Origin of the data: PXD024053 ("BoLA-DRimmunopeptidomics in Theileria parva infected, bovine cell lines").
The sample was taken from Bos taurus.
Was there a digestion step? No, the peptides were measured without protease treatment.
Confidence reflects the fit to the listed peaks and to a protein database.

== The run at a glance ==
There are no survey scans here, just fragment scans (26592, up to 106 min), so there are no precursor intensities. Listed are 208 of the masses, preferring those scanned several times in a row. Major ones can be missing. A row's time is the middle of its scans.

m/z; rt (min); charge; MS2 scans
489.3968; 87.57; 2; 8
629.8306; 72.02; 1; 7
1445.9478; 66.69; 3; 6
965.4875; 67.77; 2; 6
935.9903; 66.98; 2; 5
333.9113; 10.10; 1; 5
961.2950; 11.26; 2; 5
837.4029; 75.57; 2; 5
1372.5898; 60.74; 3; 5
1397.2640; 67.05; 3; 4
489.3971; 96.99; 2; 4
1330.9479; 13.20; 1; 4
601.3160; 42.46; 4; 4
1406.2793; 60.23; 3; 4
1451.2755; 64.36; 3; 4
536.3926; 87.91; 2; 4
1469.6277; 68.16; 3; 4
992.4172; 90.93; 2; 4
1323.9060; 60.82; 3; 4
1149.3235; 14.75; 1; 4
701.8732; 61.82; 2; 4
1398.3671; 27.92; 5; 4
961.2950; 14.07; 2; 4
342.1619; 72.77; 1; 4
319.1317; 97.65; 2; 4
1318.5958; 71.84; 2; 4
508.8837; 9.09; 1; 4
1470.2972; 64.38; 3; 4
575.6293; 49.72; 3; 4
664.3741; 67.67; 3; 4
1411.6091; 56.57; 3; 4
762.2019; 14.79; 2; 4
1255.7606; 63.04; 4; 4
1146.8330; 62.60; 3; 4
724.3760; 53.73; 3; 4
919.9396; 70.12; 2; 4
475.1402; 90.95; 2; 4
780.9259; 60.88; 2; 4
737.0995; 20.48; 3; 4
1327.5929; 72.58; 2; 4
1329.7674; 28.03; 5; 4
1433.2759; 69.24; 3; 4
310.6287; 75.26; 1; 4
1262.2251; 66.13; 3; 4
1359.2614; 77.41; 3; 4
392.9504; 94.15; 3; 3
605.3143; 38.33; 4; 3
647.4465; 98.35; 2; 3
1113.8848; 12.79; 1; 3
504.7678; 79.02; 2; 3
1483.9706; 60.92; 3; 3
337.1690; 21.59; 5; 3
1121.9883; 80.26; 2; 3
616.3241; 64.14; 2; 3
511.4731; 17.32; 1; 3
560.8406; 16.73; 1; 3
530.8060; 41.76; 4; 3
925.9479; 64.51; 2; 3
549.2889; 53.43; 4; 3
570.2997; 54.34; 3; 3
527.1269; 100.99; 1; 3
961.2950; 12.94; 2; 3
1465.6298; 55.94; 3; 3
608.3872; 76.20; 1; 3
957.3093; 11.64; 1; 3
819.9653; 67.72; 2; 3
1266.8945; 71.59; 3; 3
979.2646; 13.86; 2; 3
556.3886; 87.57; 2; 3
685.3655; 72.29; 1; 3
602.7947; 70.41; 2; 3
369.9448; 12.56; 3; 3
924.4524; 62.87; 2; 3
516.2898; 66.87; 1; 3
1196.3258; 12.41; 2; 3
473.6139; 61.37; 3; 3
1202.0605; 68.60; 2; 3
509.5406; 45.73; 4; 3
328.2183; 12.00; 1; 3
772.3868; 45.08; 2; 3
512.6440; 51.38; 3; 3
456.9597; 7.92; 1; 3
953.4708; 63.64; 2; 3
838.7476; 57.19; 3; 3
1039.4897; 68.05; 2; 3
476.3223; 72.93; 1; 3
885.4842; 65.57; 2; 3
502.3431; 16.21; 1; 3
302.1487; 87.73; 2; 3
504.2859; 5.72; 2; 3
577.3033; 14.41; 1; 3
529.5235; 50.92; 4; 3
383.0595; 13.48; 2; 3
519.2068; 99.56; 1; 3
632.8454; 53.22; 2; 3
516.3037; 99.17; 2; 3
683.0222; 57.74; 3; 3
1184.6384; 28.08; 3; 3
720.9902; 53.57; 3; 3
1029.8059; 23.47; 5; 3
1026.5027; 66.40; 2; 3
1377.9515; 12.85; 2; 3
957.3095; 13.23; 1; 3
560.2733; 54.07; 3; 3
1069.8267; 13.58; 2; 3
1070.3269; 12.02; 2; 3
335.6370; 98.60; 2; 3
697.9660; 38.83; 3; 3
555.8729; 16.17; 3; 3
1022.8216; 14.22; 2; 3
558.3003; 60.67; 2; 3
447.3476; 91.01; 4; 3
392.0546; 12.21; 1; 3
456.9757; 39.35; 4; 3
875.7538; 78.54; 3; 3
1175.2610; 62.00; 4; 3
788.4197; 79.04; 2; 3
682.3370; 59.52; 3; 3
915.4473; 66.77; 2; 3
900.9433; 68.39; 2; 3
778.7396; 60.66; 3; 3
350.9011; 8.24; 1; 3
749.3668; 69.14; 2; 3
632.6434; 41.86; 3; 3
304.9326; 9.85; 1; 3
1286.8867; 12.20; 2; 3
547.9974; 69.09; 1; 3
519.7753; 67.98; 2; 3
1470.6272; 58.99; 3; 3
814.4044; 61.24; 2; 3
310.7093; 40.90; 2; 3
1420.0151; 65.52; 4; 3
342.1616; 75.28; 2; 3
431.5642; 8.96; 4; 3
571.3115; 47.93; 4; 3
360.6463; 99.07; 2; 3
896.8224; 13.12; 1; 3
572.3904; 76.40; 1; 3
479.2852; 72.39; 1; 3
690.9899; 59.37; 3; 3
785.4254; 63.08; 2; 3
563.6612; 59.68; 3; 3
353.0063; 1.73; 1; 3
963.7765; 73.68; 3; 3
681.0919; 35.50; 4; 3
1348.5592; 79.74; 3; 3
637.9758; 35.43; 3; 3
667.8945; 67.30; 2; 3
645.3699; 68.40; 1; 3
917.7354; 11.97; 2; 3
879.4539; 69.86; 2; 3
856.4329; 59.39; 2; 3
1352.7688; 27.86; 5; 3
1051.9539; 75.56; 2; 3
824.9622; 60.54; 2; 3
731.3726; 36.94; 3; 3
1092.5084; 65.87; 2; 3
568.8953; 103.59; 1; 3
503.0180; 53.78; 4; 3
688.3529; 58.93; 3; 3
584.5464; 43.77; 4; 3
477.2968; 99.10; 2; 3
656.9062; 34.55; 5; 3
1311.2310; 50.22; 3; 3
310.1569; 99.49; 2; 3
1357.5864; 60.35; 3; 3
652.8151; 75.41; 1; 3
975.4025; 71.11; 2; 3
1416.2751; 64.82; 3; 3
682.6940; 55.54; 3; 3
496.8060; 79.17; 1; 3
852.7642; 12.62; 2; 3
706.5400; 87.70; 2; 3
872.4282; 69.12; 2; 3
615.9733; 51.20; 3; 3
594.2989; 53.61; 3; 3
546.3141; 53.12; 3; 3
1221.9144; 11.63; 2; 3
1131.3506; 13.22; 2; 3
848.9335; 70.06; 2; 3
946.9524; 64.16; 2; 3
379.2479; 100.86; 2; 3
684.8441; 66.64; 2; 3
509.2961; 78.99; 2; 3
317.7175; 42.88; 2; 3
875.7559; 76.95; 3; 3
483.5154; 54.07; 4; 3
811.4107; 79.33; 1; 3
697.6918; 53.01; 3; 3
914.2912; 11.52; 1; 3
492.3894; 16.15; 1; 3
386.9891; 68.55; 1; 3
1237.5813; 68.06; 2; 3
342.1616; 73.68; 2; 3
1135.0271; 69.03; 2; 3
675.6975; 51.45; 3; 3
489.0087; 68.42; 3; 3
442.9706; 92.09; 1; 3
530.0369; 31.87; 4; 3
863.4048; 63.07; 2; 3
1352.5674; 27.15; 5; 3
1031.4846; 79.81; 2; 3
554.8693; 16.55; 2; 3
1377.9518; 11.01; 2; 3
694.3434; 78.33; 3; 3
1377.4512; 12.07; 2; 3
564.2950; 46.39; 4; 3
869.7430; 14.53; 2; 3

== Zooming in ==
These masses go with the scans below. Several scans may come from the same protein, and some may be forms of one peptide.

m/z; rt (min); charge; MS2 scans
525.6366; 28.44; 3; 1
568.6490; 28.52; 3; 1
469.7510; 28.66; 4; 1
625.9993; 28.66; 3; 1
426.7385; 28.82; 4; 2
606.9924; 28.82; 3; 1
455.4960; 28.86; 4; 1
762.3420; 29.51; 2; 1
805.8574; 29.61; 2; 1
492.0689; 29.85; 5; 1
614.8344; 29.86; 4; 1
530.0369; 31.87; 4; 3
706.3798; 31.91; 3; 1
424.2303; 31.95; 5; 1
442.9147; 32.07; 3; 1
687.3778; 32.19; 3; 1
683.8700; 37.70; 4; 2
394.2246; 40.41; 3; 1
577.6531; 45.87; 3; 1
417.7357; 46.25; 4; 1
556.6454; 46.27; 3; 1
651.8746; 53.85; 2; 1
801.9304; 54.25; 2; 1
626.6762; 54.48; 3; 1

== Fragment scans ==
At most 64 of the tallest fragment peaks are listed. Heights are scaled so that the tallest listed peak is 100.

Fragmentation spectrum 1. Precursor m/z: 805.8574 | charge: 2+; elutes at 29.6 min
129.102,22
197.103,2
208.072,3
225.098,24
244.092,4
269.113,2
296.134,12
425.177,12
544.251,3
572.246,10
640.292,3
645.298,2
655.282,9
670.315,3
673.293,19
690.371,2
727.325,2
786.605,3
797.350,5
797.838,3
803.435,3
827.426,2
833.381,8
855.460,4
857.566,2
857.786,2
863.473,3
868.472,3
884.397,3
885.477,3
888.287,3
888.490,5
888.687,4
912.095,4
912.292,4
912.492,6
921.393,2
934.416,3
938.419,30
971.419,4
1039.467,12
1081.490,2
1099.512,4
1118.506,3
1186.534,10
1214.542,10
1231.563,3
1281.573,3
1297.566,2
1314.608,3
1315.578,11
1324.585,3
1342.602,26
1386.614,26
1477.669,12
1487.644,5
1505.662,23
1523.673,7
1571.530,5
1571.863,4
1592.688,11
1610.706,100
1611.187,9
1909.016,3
Identified fragments: 269.113 (y2) | 640.292 (y5) | 727.325 (y6) | 938.419 (y8) | 1039.467 (y9) | 1186.534 (y10) | 1315.578 (y11) | 1386.614 (y12) | 1523.673 (y13) | 225.098 (b2) | 296.134 (b3) | 425.177 (b4) | 572.246 (b5) | 673.293 (b6) | 971.419 (b9) | 1099.512 (b10) | 1214.542 (b11) | 1342.602 (b12) | 1505.662 (b13) | 921.393 (y8-NH3) | 1297.566 (y11-H2O) | 655.282 (b6-H2O) | 1324.585 (b12-H2O) | 1487.644 (b13-H2O) | 197.103 (a2) | 544.251 (a5) | 645.298 (a6) | 1314.608 (a12) | 1477.669 (a13) | 797.350 (precursor-NH3++) | 1610.706 (precursor) | 244.092 (int DQ) | 670.315 (int PNSKDQ)
Top hit: SHAEFTPNSKDQYS 99%

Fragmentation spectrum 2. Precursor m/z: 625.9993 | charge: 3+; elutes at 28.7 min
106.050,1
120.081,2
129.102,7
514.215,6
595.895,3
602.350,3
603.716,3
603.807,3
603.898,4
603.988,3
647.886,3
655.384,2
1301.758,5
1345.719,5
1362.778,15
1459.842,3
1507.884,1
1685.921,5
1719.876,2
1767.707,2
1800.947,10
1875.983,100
Identified fragments: 514.215 (y5) | 1719.876 (y15) | 1362.778 (b11) | 1459.842 (b12) | 1685.921 (b14) | 1800.947 (b15) | 1875.983 (precursor)
Top hit: RPPKIQVYSRHPPEDG 90%

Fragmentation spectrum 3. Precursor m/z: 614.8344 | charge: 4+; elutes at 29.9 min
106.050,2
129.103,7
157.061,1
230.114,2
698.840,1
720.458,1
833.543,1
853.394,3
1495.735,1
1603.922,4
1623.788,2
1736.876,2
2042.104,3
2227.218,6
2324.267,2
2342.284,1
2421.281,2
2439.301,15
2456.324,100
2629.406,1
Identified fragments: 230.114 (y2) | 698.840 (y12++) | 1495.735 (y13) | 1623.788 (y14) | 1736.876 (y15) | 720.458 (b6) | 833.543 (b7) | 1603.922 (b13) | 2042.104 (b17) | 2227.218 (b19) | 2324.267 (b20) | 2456.324 (precursor)
Top hit: IQRPPKIQVYSRHPPEDGKPN 90%

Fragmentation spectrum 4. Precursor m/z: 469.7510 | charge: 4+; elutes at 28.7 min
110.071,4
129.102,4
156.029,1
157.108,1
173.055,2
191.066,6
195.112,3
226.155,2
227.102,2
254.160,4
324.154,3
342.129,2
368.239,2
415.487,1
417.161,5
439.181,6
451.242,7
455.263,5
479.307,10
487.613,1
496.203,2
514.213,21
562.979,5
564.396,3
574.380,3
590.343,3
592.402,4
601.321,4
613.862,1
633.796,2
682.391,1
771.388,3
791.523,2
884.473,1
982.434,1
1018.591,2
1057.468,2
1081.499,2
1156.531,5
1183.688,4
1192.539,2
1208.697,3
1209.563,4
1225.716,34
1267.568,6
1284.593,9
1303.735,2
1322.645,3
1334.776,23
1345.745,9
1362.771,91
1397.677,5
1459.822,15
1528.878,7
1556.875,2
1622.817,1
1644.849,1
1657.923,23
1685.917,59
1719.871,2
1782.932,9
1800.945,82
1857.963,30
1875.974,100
The same neutral mass as scan 2, at another charge and at about the same time. Recurring here: that scan's b11, b12, b14, b15, y5 and y15.
Identified fragments: 191.066 (y2) | 417.161 (y4) | 514.213 (y5) | 1057.468 (y9) | 1156.531 (y10) | 1284.593 (y11) | 1397.677 (y12) | 1622.817 (y14) | 1719.871 (y15) | 254.160 (b2) | 479.307 (b4) | 1225.716 (b10) | 1362.771 (b11) | 1459.822 (b12) | 1556.875 (b13) | 1685.917 (b14) | 1800.945 (b15) | 173.055 (y2-H2O) | 496.203 (y5-H2O) | 1267.568 (y11-NH3) | 633.796 (y11-H2O++) | 574.380 (b5-H2O) | 1208.697 (b10-NH3) | 1345.745 (b11-NH3) | 1782.932 (b15-H2O) | 1334.776 (a11) | 1528.878 (a13) | 1657.923 (a14) | 1875.974 (precursor) | 195.112 (int PP) | 226.155 (int PK) | 227.102 (int PE) | 324.154 (int PPE) | 342.129 (int PED) | 439.181 (int PPED) | 110.071 (imm. H)
Top hit: RPPKIQVYSRHPPEDG 98%

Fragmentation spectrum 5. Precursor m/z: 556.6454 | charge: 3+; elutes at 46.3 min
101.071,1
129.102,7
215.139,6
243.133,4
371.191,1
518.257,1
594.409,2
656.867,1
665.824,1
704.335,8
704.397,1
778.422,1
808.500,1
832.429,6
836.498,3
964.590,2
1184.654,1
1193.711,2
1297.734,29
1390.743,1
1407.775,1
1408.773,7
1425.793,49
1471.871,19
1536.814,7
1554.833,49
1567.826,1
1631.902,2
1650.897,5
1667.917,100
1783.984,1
Identified fragments: 518.257 (y4) | 704.335 (y5) | 832.429 (y6) | 1297.734 (y10) | 1425.793 (y11) | 1554.833 (y12) | 243.133 (b2) | 371.191 (b3) | 836.498 (b7) | 964.590 (b8) | 1536.814 (b12) | 1407.775 (y11-H2O) | 1408.773 (y11-NH3) | 704.397 (y11-H2O++) | 215.139 (a2) | 808.500 (a7) | 1667.917 (precursor) | 594.409 (int PRIVK) | 101.071 (imm. Q)
Top hit: LEQPRIVKWDRDL 99%

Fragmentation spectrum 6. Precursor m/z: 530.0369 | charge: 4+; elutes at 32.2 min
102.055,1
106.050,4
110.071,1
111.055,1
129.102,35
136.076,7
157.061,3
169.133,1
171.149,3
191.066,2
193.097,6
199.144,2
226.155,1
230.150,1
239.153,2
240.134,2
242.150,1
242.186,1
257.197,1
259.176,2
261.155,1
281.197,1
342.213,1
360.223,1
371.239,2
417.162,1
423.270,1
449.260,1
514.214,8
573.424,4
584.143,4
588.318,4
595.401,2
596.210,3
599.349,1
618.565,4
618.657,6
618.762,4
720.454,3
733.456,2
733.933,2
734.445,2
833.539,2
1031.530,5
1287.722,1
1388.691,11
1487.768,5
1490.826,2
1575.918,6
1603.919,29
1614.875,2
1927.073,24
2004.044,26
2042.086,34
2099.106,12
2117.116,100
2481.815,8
Compared with scan 2, this peptide measures about 241.14 Da heavier. Recurring here: scan 2's y5. Shifted by that mass: that scan's b11 to 1603.919 (b13 here), b14 to 1927.073 (b16 here), b15 to 2042.086 (b17 here).
Identified fragments: 191.066 (y2) | 417.162 (y4) | 514.214 (y5) | 2004.044 (y17) | 242.150 (b2) | 720.454 (b6) | 833.539 (b7) | 733.933 (b12++) | 1603.919 (b13) | 1927.073 (b16) | 2042.086 (b17) | 239.153 (b4-H2O++) | 1575.918 (a13) | 2117.116 (precursor) | 102.055 (imm. E) | 110.071 (imm. H) | 136.076 (imm. Y)
Top hit: IQRPPKIQVYSRHPPEDG 99%

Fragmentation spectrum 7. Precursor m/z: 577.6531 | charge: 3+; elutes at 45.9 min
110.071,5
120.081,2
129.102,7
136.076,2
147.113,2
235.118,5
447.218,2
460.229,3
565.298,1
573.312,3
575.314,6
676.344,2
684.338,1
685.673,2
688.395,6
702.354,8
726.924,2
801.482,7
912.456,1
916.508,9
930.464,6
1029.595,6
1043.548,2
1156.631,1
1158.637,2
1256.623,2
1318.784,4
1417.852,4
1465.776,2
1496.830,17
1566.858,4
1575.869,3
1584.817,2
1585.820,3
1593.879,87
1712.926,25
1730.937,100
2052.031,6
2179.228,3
Identified fragments: 147.113 (y1) | 447.218 (y4) | 575.314 (y5) | 688.395 (y6) | 801.482 (y7) | 916.508 (y8) | 1029.595 (y9) | 1158.637 (y10) | 1496.830 (y13) | 1593.879 (y14) | 235.118 (b2) | 460.229 (b4) | 573.312 (b5) | 702.354 (b6) | 930.464 (b8) | 1043.548 (b9) | 1156.631 (b10) | 129.102 (y1-H2O) | 1575.869 (y14-H2O) | 684.338 (b6-H2O) | 912.456 (b8-H2O) | 1730.937 (precursor) | 565.298 (int PPQIE) | 110.071 (imm. H)
Top hit: HPPQIEIDLLKNGEK 99%

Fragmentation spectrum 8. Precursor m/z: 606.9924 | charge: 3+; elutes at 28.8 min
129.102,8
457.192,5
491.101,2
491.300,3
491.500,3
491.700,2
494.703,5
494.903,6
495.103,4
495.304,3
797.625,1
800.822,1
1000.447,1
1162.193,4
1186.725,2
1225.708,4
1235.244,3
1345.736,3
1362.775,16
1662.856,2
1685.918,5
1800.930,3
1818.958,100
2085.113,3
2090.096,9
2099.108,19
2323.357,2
Against scan 4, this peptide measures about 57.02 Da lighter. Shared peaks include scan 4's b10, b11 and b14. Moved by the same mass: that scan's y5 to 457.192 (y4 here), y9 to 1000.447 (y8 here), y15 to 1662.856 (y14 here).
Identified fragments: 457.192 (y4) | 1000.447 (y8) | 1662.856 (y14) | 1225.708 (b10) | 1362.775 (b11) | 1685.918 (b14) | 1345.736 (b11-NH3) | 1818.958 (precursor)
Top hit: RPPKIQVYSRHPPED 90%

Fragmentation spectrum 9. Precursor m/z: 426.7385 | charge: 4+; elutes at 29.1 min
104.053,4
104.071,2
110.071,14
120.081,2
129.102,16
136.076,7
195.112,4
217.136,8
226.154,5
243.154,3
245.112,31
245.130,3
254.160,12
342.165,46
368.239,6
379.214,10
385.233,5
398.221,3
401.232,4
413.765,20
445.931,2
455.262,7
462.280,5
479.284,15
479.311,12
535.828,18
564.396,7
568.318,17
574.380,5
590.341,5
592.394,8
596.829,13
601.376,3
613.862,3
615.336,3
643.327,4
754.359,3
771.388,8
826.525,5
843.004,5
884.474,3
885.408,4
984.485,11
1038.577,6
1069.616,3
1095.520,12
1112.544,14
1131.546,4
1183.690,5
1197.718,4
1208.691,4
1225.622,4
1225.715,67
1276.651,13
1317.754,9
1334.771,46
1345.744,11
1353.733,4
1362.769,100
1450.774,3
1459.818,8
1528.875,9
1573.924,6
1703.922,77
Against scan 8, the neutral mass is about 115.03 Da lighter. Recurring here: that scan's b10 and b11. Moved by the same mass: that scan's y4 to 342.165 (y3 here), y8 to 885.408 (y7 here).
Identified fragments: 245.112 (y2) | 342.165 (y3) | 885.408 (y7) | 984.485 (y8) | 1112.544 (y9) | 1225.622 (y10) | 1353.733 (y11) | 1450.774 (y12) | 254.160 (b2) | 479.311 (b4) | 592.394 (b5) | 1069.616 (b9) | 1225.715 (b10) | 1362.769 (b11) | 1459.818 (b12) | 1095.520 (y9-NH3) | 462.280 (b4-NH3) | 574.380 (b5-H2O) | 1208.691 (b10-NH3) | 1345.744 (b11-NH3) | 564.396 (a5) | 1197.718 (a10) | 1334.771 (a11) | 1703.922 (precursor) | 195.112 (int PP) | 226.154 (int PK) | 110.071 (imm. H) | 136.076 (imm. Y)
Top hit: RPPKIQVYSRHPPE 99%

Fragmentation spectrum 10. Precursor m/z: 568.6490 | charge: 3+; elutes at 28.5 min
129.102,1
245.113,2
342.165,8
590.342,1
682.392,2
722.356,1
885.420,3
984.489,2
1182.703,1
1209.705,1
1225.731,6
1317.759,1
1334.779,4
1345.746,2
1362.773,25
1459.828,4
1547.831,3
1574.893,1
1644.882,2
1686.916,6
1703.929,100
Same neutral mass as scan 9, at another charge. Recurring here: that scan's b11, b12, y2, y3, y7 and y8.
Identified fragments: 245.113 (y2) | 342.165 (y3) | 722.356 (y6) | 885.420 (y7) | 984.489 (y8) | 1547.831 (y13) | 1362.773 (b11) | 1459.828 (b12) | 1345.746 (b11-NH3) | 1334.779 (a11) | 1703.929 (precursor)
Top hit: RPPKIQVYSRHPPE 99%

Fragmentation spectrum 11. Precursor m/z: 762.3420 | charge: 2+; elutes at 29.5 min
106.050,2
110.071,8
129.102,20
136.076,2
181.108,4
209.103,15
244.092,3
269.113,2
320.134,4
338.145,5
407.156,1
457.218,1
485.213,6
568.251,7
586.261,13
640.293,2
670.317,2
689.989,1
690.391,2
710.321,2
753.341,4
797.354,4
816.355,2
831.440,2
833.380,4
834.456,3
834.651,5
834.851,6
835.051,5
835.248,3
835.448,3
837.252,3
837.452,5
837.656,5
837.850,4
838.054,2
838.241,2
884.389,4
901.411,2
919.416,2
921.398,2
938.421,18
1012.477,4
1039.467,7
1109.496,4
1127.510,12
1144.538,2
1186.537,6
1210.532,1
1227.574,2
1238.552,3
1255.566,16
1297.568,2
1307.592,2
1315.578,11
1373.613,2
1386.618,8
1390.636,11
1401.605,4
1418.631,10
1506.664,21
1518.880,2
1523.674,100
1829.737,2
Against scan 1, this peptide measures about 87.03 Da lighter. Shared peaks include that scan's y2, y5, y8, y9, y10, y11 and y12. Shifted by that mass: that scan's b3 to 209.103 (b2 here), b4 to 338.145 (b3 here), b5 to 485.213 (b4 here), b6 to 586.261 (b5 here), b9 to 884.389 (b8 here).
Identified fragments: 106.050 (y1) | 269.113 (y2) | 640.293 (y5) | 938.421 (y8) | 1039.467 (y9) | 1186.537 (y10) | 1315.578 (y11) | 1386.618 (y12) | 209.103 (b2) | 338.145 (b3) | 485.213 (b4) | 586.261 (b5) | 797.354 (b7) | 884.389 (b8) | 1012.477 (b9) | 1127.510 (b10) | 1255.566 (b11) | 1418.631 (b12) | 921.398 (y8-NH3) | 1297.568 (y11-H2O) | 320.134 (b3-H2O) | 568.251 (b5-H2O) | 1109.496 (b10-H2O) | 1238.552 (b11-NH3) | 1401.605 (b12-NH3) | 181.108 (a2) | 457.218 (a4) | 1227.574 (a11) | 1390.636 (a12) | 753.341 (precursor-H2O++) | 1523.674 (precursor) | 244.092 (int DQ) | 407.156 (int DQY) | 670.317 (int PNSKDQ) | 110.071 (imm. H) | 136.076 (imm. Y)
Top hit: HAEFTPNSKDQYS 99%

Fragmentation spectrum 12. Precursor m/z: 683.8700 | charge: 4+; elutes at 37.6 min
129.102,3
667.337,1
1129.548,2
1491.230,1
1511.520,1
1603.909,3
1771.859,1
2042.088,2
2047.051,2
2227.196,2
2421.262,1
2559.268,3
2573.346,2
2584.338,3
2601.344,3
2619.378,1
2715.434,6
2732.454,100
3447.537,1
Compared with scan 3, this peptide measures about 276.14 Da heavier. Recurring here: scan 3's b13, b17 and b19. Moved by the same mass: scan 3's y13 to 1771.859 (y15 here).
Identified fragments: 1129.548 (y10) | 1771.859 (y15) | 2619.378 (y22) | 1603.909 (b13) | 2042.088 (b17) | 2227.196 (b19) | 2601.344 (b22) | 2421.262 (b21-NH3) | 2584.338 (b22-NH3) | 2573.346 (a22) | 2732.454 (precursor)
Top hit: IQRPPKIQVYSRHPPEDGKPNYL 90%

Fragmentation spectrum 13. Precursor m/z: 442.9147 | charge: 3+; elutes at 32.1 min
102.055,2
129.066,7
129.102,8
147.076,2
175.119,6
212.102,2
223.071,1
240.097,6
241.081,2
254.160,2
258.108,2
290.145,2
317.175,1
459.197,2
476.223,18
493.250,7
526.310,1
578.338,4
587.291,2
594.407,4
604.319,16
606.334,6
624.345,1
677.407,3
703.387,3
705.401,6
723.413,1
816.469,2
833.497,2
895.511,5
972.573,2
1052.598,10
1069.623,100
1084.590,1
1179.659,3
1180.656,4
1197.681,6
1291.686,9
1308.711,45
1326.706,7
Identified fragments: 175.119 (y1) | 290.145 (y2) | 476.223 (y3) | 604.319 (y4) | 703.387 (y5) | 816.469 (y6) | 972.573 (y7) | 1069.623 (y8) | 1197.681 (y9) | 258.108 (b2) | 624.345 (b5) | 723.413 (b6) | 459.197 (y3-NH3) | 587.291 (y4-NH3) | 1052.598 (y8-NH3) | 526.310 (y8-H2O++) | 1180.656 (y9-NH3) | 240.097 (b2-H2O) | 241.081 (b2-NH3) | 493.250 (b4-H2O) | 606.334 (b5-H2O) | 705.401 (b6-H2O) | 833.497 (b7-H2O) | 102.055 (a1) | 254.160 (int PR) | 594.407 (int PRIVK)
Top hit: EQPRIVKWDR 99%

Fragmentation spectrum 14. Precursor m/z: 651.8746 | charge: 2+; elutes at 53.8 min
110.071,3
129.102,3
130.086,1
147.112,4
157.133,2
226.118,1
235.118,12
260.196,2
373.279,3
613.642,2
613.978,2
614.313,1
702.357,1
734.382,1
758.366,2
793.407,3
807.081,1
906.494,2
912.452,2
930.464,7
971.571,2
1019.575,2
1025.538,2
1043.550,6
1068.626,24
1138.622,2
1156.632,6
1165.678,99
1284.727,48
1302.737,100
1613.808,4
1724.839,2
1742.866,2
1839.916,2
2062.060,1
Relative to scan 7, this peptide measures about 428.20 Da lighter. Shared peaks include scan 7's b2, b6, b8, b9, b10 and y1. Shifted by that mass: scan 7's y6 to 260.196 (y2 here), y7 to 373.279 (y3 here), y13 to 1068.626 (y9 here), y14 to 1165.678 (y10 here).
Identified fragments: 147.112 (y1) | 260.196 (y2) | 373.279 (y3) | 971.571 (y8) | 1068.626 (y9) | 1165.678 (y10) | 235.118 (b2) | 702.357 (b6) | 930.464 (b8) | 1043.550 (b9) | 1156.632 (b10) | 129.102 (y1-H2O) | 130.086 (y1-NH3) | 912.452 (b8-H2O) | 1025.538 (b9-H2O) | 1138.622 (b10-H2O) | 1302.737 (precursor) | 226.118 (int PQ) | 110.071 (imm. H)
Top hit: HPPQIEIDLLK 99%

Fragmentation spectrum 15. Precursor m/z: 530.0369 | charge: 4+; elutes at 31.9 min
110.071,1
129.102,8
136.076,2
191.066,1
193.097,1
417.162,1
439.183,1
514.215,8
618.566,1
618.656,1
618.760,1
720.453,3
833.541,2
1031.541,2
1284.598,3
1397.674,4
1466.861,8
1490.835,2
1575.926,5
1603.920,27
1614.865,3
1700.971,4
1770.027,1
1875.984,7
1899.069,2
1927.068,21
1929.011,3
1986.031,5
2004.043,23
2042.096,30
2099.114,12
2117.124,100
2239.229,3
Same precursor as scan 6 and at about the same time. The peaks in common include scan 6's b7, b13, b16, b17, y2, y4, y5 and y17.
Identified fragments: 191.066 (y2) | 417.162 (y4) | 514.215 (y5) | 1284.598 (y11) | 1397.674 (y12) | 1875.984 (y16) | 2004.043 (y17) | 720.453 (b6) | 833.541 (b7) | 1466.861 (b12) | 1603.920 (b13) | 1700.971 (b14) | 1927.068 (b16) | 2042.096 (b17) | 1986.031 (y17-H2O) | 1575.926 (a13) | 1899.069 (a16) | 2117.124 (precursor) | 439.183 (int PPED) | 110.071 (imm. H) | 136.076 (imm. Y)
Top hit: IQRPPKIQVYSRHPPEDG 99%

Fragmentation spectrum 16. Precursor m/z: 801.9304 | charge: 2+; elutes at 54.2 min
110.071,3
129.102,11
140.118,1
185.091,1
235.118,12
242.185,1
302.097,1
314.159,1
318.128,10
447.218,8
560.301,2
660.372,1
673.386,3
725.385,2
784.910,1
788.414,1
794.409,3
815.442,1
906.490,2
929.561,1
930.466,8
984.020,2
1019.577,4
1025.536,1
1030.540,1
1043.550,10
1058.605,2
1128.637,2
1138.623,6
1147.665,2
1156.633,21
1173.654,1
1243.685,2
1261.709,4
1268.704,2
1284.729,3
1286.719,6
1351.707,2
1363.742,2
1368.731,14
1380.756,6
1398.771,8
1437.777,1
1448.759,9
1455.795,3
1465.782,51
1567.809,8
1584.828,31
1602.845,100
Relative to scan 7, the neutral mass is about 128.09 Da lighter. Shared peaks include scan 7's b2, b8, b9 and b10. Shifted by that mass: scan 7's y5 to 447.218 (y4 here), y6 to 560.301 (y5 here), y7 to 673.386 (y6 here), y8 to 788.414 (y7 here), y10 to 1030.540 (y9 here).
Identified fragments: 447.218 (y4) | 560.301 (y5) | 673.386 (y6) | 788.414 (y7) | 1030.540 (y9) | 1368.731 (y12) | 1465.782 (y13) | 235.118 (b2) | 815.442 (b7) | 930.466 (b8) | 1043.550 (b9) | 1156.633 (b10) | 1284.729 (b11) | 1398.771 (b12) | 1455.795 (b13) | 302.097 (y3-NH3) | 1351.707 (y12-NH3) | 1448.759 (y13-NH3) | 314.159 (b3-H2O) | 1025.536 (b9-H2O) | 1138.623 (b10-H2O) | 1380.756 (b12-H2O) | 1437.777 (b13-H2O) | 1128.637 (a10) | 1602.845 (precursor) | 242.185 (int LK) | 110.071 (imm. H)
Top hit: HPPQIEIDLLKNGE 99%

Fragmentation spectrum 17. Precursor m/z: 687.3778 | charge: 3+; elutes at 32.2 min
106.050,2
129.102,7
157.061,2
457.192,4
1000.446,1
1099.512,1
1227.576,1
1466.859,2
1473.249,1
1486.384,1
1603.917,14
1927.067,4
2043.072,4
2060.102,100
Relative to scan 15, the neutral mass is about 57.01 Da lighter. Recurring here: scan 15's b12, b13 and b16. Shifted by that mass: scan 15's y11 to 1227.576 (y10 here).
Identified fragments: 457.192 (y4) | 1000.446 (y8) | 1099.512 (y9) | 1227.576 (y10) | 1466.859 (b12) | 1603.917 (b13) | 1927.067 (b16) | 2060.102 (precursor)
Top hit: IQRPPKIQVYSRHPPED 90%

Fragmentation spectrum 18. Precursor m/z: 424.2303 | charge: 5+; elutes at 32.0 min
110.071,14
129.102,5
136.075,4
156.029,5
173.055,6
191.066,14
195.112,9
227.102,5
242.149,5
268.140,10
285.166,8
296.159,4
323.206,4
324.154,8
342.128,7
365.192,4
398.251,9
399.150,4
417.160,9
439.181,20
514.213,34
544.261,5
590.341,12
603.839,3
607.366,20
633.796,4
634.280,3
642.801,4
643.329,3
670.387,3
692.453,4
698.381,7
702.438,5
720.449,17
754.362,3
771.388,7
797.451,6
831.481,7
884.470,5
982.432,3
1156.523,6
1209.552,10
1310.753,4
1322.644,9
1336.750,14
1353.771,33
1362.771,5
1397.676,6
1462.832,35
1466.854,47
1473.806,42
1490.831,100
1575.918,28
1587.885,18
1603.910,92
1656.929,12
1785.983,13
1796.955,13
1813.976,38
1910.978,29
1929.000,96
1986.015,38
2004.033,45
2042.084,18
Same neutral mass as scan 6, at another charge and at about the same time. Recurring here: scan 6's b2, b6, b13, b17, y2, y4, y5 and y17.
Identified fragments: 191.066 (y2) | 417.160 (y4) | 514.213 (y5) | 642.801 (y11++) | 1397.676 (y12) | 2004.033 (y17) | 242.149 (b2) | 398.251 (b3) | 720.449 (b6) | 1310.753 (b11) | 1466.854 (b12) | 1603.910 (b13) | 2042.084 (b17) | 173.055 (y2-H2O) | 399.150 (y4-H2O) | 633.796 (y11-H2O++) | 1986.015 (y17-H2O) | 702.438 (b6-H2O) | 692.453 (a6) | 1575.918 (a13) | 323.206 (int PPK) | 324.154 (int PPE) | 342.128 (int PED) | 439.181 (int PPED) | 544.261 (int YSRH) | 110.071 (imm. H) | 136.075 (imm. Y)
Top hit: IQRPPKIQVYSRHPPEDG 99%

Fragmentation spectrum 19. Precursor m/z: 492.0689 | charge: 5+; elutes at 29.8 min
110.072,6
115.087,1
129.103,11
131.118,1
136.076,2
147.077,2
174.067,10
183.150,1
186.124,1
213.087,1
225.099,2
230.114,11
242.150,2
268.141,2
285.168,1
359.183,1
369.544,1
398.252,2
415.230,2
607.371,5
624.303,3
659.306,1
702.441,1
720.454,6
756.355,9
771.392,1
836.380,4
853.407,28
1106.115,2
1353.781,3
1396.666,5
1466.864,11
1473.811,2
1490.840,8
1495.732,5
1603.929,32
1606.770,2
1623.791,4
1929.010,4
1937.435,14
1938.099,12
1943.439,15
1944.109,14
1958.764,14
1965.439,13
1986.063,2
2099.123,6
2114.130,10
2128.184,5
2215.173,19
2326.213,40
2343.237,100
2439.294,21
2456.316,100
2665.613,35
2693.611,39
Same neutral mass as scan 3, in a different charge state and at about the same time. Shared peaks include that scan's b6, b13, y2, y13 and y14.
Identified fragments: 230.114 (y2) | 415.230 (y4) | 659.306 (y6) | 756.355 (y7) | 853.407 (y8) | 1396.666 (y12) | 1495.732 (y13) | 1623.791 (y14) | 2215.173 (y19) | 2343.237 (y20) | 242.150 (b2) | 398.252 (b3) | 720.454 (b6) | 1466.864 (b12) | 1603.929 (b13) | 2099.123 (b18) | 213.087 (y2-NH3) | 836.380 (y8-NH3) | 1606.770 (y14-NH3) | 2326.213 (y20-NH3) | 702.441 (b6-H2O) | 2456.316 (precursor) | 186.124 (int GK) | 285.168 (int QR) | 624.303 (int PPEDGK) | 110.072 (imm. H) | 136.076 (imm. Y)
Top hit: IQRPPKIQVYSRHPPEDGKPN 99%

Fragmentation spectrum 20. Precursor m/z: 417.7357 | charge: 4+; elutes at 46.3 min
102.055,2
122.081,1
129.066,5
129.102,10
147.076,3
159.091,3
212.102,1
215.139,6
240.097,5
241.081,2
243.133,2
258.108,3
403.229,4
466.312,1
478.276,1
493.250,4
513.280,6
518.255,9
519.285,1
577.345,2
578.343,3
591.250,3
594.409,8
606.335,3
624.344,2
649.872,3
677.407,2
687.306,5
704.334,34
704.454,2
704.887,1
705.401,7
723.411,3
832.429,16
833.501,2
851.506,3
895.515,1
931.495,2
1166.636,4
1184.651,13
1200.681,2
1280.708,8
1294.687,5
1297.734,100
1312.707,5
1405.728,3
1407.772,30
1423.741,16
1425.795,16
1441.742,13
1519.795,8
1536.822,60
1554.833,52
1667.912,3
The same neutral mass as scan 5, at another charge and at about the same time. Shared peaks include scan 5's b2, b12, y4, y5, y6, y10, y11 and y12.
Identified fragments: 403.229 (y3) | 518.255 (y4) | 704.334 (y5) | 832.429 (y6) | 931.495 (y7) | 1200.681 (y9) | 1297.734 (y10) | 1425.795 (y11) | 1554.833 (y12) | 243.133 (b2) | 624.344 (b5) | 1536.822 (b12) | 687.306 (y5-NH3) | 1280.708 (y10-NH3) | 1407.772 (y11-H2O) | 704.887 (y11-NH3++) | 606.335 (b5-H2O) | 1519.795 (b12-NH3) | 215.139 (a2) | 1667.912 (precursor) | 240.097 (int EQ-H2O) | 258.108 (int EQ) | 466.312 (int PRIV) | 594.409 (int PRIVK) | 102.055 (imm. E) | 159.091 (imm. W)
Top hit: LEQPRIVKWDRDL 99%

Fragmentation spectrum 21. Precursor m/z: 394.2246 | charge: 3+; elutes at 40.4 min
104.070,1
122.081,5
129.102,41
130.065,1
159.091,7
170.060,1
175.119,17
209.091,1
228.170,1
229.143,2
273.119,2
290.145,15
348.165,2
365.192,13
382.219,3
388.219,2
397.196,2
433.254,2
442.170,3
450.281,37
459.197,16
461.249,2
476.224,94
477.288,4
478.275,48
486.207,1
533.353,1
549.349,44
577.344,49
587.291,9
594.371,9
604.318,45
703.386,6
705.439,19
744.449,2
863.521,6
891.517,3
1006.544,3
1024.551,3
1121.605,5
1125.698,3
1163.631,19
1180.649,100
Against scan 13, the neutral mass is about 146.07 Da lighter. Recurring here: scan 13's y1, y2, y3, y4 and y5. Moved by the same mass: that scan's b5 to 478.275 (b4 here), b6 to 577.344 (b5 here).
Identified fragments: 175.119 (y1) | 290.145 (y2) | 476.224 (y3) | 604.318 (y4) | 703.386 (y5) | 209.091 (b2) | 365.192 (b3) | 478.275 (b4) | 577.344 (b5) | 705.439 (b6) | 891.517 (b7) | 1006.544 (b8) | 273.119 (y2-NH3) | 459.197 (y3-NH3) | 587.291 (y4-NH3) | 348.165 (b3-NH3) | 461.249 (b4-NH3) | 450.281 (a4) | 549.349 (a5) | 863.521 (a7) | 388.219 (precursor-H2O+++) | 1180.649 (precursor) | 228.170 (int VK) | 159.091 (imm. W)
Top hit: [Gln->pyro-Glu]-QPRIVKWDR 99%

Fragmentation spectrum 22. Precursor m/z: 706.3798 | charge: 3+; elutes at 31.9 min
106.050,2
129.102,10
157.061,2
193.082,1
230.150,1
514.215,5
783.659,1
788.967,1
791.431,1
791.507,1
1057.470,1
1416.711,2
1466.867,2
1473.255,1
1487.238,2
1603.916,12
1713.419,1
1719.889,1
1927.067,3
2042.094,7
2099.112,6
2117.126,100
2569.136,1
Same neutral mass as scan 6, in a different charge state and at about the same time. Shared peaks include that scan's b13, b16, b17 and y5.
Identified fragments: 514.215 (y5) | 1057.470 (y9) | 1719.889 (y15) | 1466.867 (b12) | 1603.916 (b13) | 1927.067 (b16) | 2042.094 (b17) | 2117.126 (precursor)
Top hit: IQRPPKIQVYSRHPPEDG 90%

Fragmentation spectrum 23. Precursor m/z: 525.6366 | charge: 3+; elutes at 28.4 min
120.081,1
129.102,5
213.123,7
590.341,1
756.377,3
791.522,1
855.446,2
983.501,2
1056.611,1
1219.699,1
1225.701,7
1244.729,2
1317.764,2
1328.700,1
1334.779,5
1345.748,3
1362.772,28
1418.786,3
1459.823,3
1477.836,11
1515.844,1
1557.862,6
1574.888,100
Relative to scan 9, this peptide measures about 129.04 Da lighter. The peaks in common include that scan's b11 and b12. Moved by the same mass: that scan's y3 to 213.123 (y2 here), y7 to 756.377 (y6 here), y8 to 855.446 (y7 here), y9 to 983.501 (y8 here).
Identified fragments: 213.123 (y2) | 756.377 (y6) | 855.446 (y7) | 983.501 (y8) | 1418.786 (y12) | 1362.772 (b11) | 1459.823 (b12) | 1345.748 (b11-NH3) | 1334.779 (a11) | 1574.888 (precursor)
Top hit: RPPKIQVYSRHPP 99%

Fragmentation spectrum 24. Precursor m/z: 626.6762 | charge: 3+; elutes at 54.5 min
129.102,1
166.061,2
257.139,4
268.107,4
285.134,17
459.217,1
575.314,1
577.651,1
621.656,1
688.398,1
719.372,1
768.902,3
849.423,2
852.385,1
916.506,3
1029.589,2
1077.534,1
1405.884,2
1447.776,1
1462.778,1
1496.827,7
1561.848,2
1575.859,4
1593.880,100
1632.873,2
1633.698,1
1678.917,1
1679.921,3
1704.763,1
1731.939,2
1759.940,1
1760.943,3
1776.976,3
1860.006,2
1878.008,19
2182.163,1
Against scan 7, the neutral mass is about 147.07 Da heavier. Recurring here: that scan's y5, y6, y8, y9, y13 and y14. Shifted by that mass: that scan's b6 to 849.423 (b7 here), b8 to 1077.534 (b9 here).
Identified fragments: 575.314 (y5) | 688.398 (y6) | 916.506 (y8) | 1029.589 (y9) | 1496.827 (y13) | 1593.880 (y14) | 577.651 (y15+++) | 285.134 (b2) | 849.423 (b7) | 1077.534 (b9) | 129.102 (y1-H2O) | 1575.859 (y14-H2O) | 257.139 (a2) | 1878.008 (precursor)
Top hit: FHPPQIEIDLLKNGEK 99%

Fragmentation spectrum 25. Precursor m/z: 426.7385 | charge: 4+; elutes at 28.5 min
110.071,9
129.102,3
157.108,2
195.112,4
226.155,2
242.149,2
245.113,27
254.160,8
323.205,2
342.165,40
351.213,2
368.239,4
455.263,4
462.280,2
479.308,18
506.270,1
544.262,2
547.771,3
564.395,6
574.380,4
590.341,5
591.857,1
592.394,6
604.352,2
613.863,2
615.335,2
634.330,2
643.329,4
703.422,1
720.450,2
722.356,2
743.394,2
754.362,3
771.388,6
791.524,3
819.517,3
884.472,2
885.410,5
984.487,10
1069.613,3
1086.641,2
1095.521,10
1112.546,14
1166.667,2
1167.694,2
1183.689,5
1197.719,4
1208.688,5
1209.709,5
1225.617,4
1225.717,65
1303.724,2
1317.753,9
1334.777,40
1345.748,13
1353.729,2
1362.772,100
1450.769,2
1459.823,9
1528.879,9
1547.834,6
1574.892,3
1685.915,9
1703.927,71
The same precursor as scan 9. Shared peaks include scan 9's b11, b12, y2, y3, y8, y9, y11 and y12.
Identified fragments: 245.113 (y2) | 342.165 (y3) | 722.356 (y6) | 984.487 (y8) | 1112.546 (y9) | 1353.729 (y11) | 1450.769 (y12) | 1547.834 (y13) | 254.160 (b2) | 351.213 (b3) | 479.308 (b4) | 592.394 (b5) | 720.450 (b6) | 819.517 (b7) | 1069.613 (b9) | 1225.717 (b10) | 1362.772 (b11) | 1459.823 (b12) | 1095.521 (y9-NH3) | 547.771 (y9-H2O++) | 462.280 (b4-NH3) | 574.380 (b5-H2O) | 703.422 (b6-NH3) | 1208.688 (b10-NH3) | 604.352 (b10-H2O++) | 1345.748 (b11-NH3) | 564.395 (a5) | 791.524 (a7) | 1197.719 (a10) | 1334.777 (a11) | 1703.927 (precursor) | 195.112 (int PP) | 226.155 (int PK) | 242.149 (int IQ) | 323.205 (int PPK) | 506.270 (int VYSR) | 544.262 (int YSRH) | 110.071 (imm. H)
Top hit: RPPKIQVYSRHPPE 99%

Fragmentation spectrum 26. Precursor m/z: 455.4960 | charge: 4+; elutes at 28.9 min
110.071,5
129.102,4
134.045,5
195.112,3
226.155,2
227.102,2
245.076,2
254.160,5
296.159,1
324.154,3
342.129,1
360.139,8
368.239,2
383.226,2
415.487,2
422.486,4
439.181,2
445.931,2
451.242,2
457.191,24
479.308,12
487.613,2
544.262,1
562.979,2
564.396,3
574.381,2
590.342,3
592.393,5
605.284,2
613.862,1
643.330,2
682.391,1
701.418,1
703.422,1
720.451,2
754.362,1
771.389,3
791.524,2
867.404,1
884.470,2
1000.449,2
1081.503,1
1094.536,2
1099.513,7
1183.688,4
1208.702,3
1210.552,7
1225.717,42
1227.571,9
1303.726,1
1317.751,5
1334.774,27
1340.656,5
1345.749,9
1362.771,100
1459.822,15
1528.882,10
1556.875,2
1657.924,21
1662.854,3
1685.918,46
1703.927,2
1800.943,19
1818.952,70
The same neutral mass as scan 8, in a different charge state and at about the same time. Shared peaks include scan 8's b10, b11, b14, y4, y8 and y14.
Identified fragments: 134.045 (y1) | 360.139 (y3) | 457.191 (y4) | 1000.449 (y8) | 1099.513 (y9) | 1227.571 (y10) | 1340.656 (y11) | 1662.854 (y14) | 254.160 (b2) | 479.308 (b4) | 592.393 (b5) | 720.451 (b6) | 1225.717 (b10) | 1362.771 (b11) | 1459.822 (b12) | 1556.875 (b13) | 1685.918 (b14) | 245.076 (y2-H2O) | 342.129 (y3-H2O) | 439.181 (y4-H2O) | 1081.503 (y9-H2O) | 1210.552 (y10-NH3) | 605.284 (y10-H2O++) | 574.381 (b5-H2O) | 703.422 (b6-NH3) | 1345.749 (b11-NH3) | 564.396 (a5) | 1334.774 (a11) | 1528.882 (a13) | 1657.924 (a14) | 451.242 (precursor-NH3++++) | 1818.952 (precursor) | 195.112 (int PP) | 226.155 (int PK) | 227.102 (int PE) | 324.154 (int PPE) | 544.262 (int YSRH) | 110.071 (imm. H)
Top hit: RPPKIQVYSRHPPED 98%

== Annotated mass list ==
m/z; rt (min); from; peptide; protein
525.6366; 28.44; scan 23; RPPKIQVYSRHPP; B2M
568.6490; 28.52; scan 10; RPPKIQVYSRHPPE; B2M
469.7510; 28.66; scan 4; RPPKIQVYSRHPPEDG; B2M
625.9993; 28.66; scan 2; RPPKIQVYSRHPPEDG; B2M
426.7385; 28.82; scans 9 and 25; RPPKIQVYSRHPPE; B2M
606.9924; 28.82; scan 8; RPPKIQVYSRHPPED; B2M
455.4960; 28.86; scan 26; RPPKIQVYSRHPPED; B2M
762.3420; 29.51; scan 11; HAEFTPNSKDQYS; B2M
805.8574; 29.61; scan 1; SHAEFTPNSKDQYS; B2M
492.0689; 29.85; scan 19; IQRPPKIQVYSRHPPEDGKPN; B2M
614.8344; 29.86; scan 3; IQRPPKIQVYSRHPPEDGKPN; B2M
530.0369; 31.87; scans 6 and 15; IQRPPKIQVYSRHPPEDG; B2M
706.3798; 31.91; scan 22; IQRPPKIQVYSRHPPEDG; B2M
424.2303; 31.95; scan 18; IQRPPKIQVYSRHPPEDG; B2M
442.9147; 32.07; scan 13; EQPRIVKWDR; B2M
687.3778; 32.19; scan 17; IQRPPKIQVYSRHPPED; B2M
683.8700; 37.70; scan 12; IQRPPKIQVYSRHPPEDGKPNYL; B2M
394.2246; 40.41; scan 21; [Gln->pyro-Glu]-QPRIVKWDR; B2M
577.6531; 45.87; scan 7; HPPQIEIDLLKNGEK; B2M
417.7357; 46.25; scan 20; LEQPRIVKWDRDL; B2M
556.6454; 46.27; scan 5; LEQPRIVKWDRDL; B2M
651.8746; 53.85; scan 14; HPPQIEIDLLK; B2M
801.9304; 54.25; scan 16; HPPQIEIDLLKNGE; B2M
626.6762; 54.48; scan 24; FHPPQIEIDLLKNGEK; B2M

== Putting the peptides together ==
- Scans 1, 2, 3, 4, 5, 6, 7, 8, 9, 10, 11, 12, 13, 14, 15, 16, 17, 18, 19, 20, 21, 22, 23, 24, 25 and 26: 17 peptides of Beta-2-microglobulin (B2M, P01888). These scans cover residues 21-43, 50-65, 85-98 and 106-118 of its 118 residues.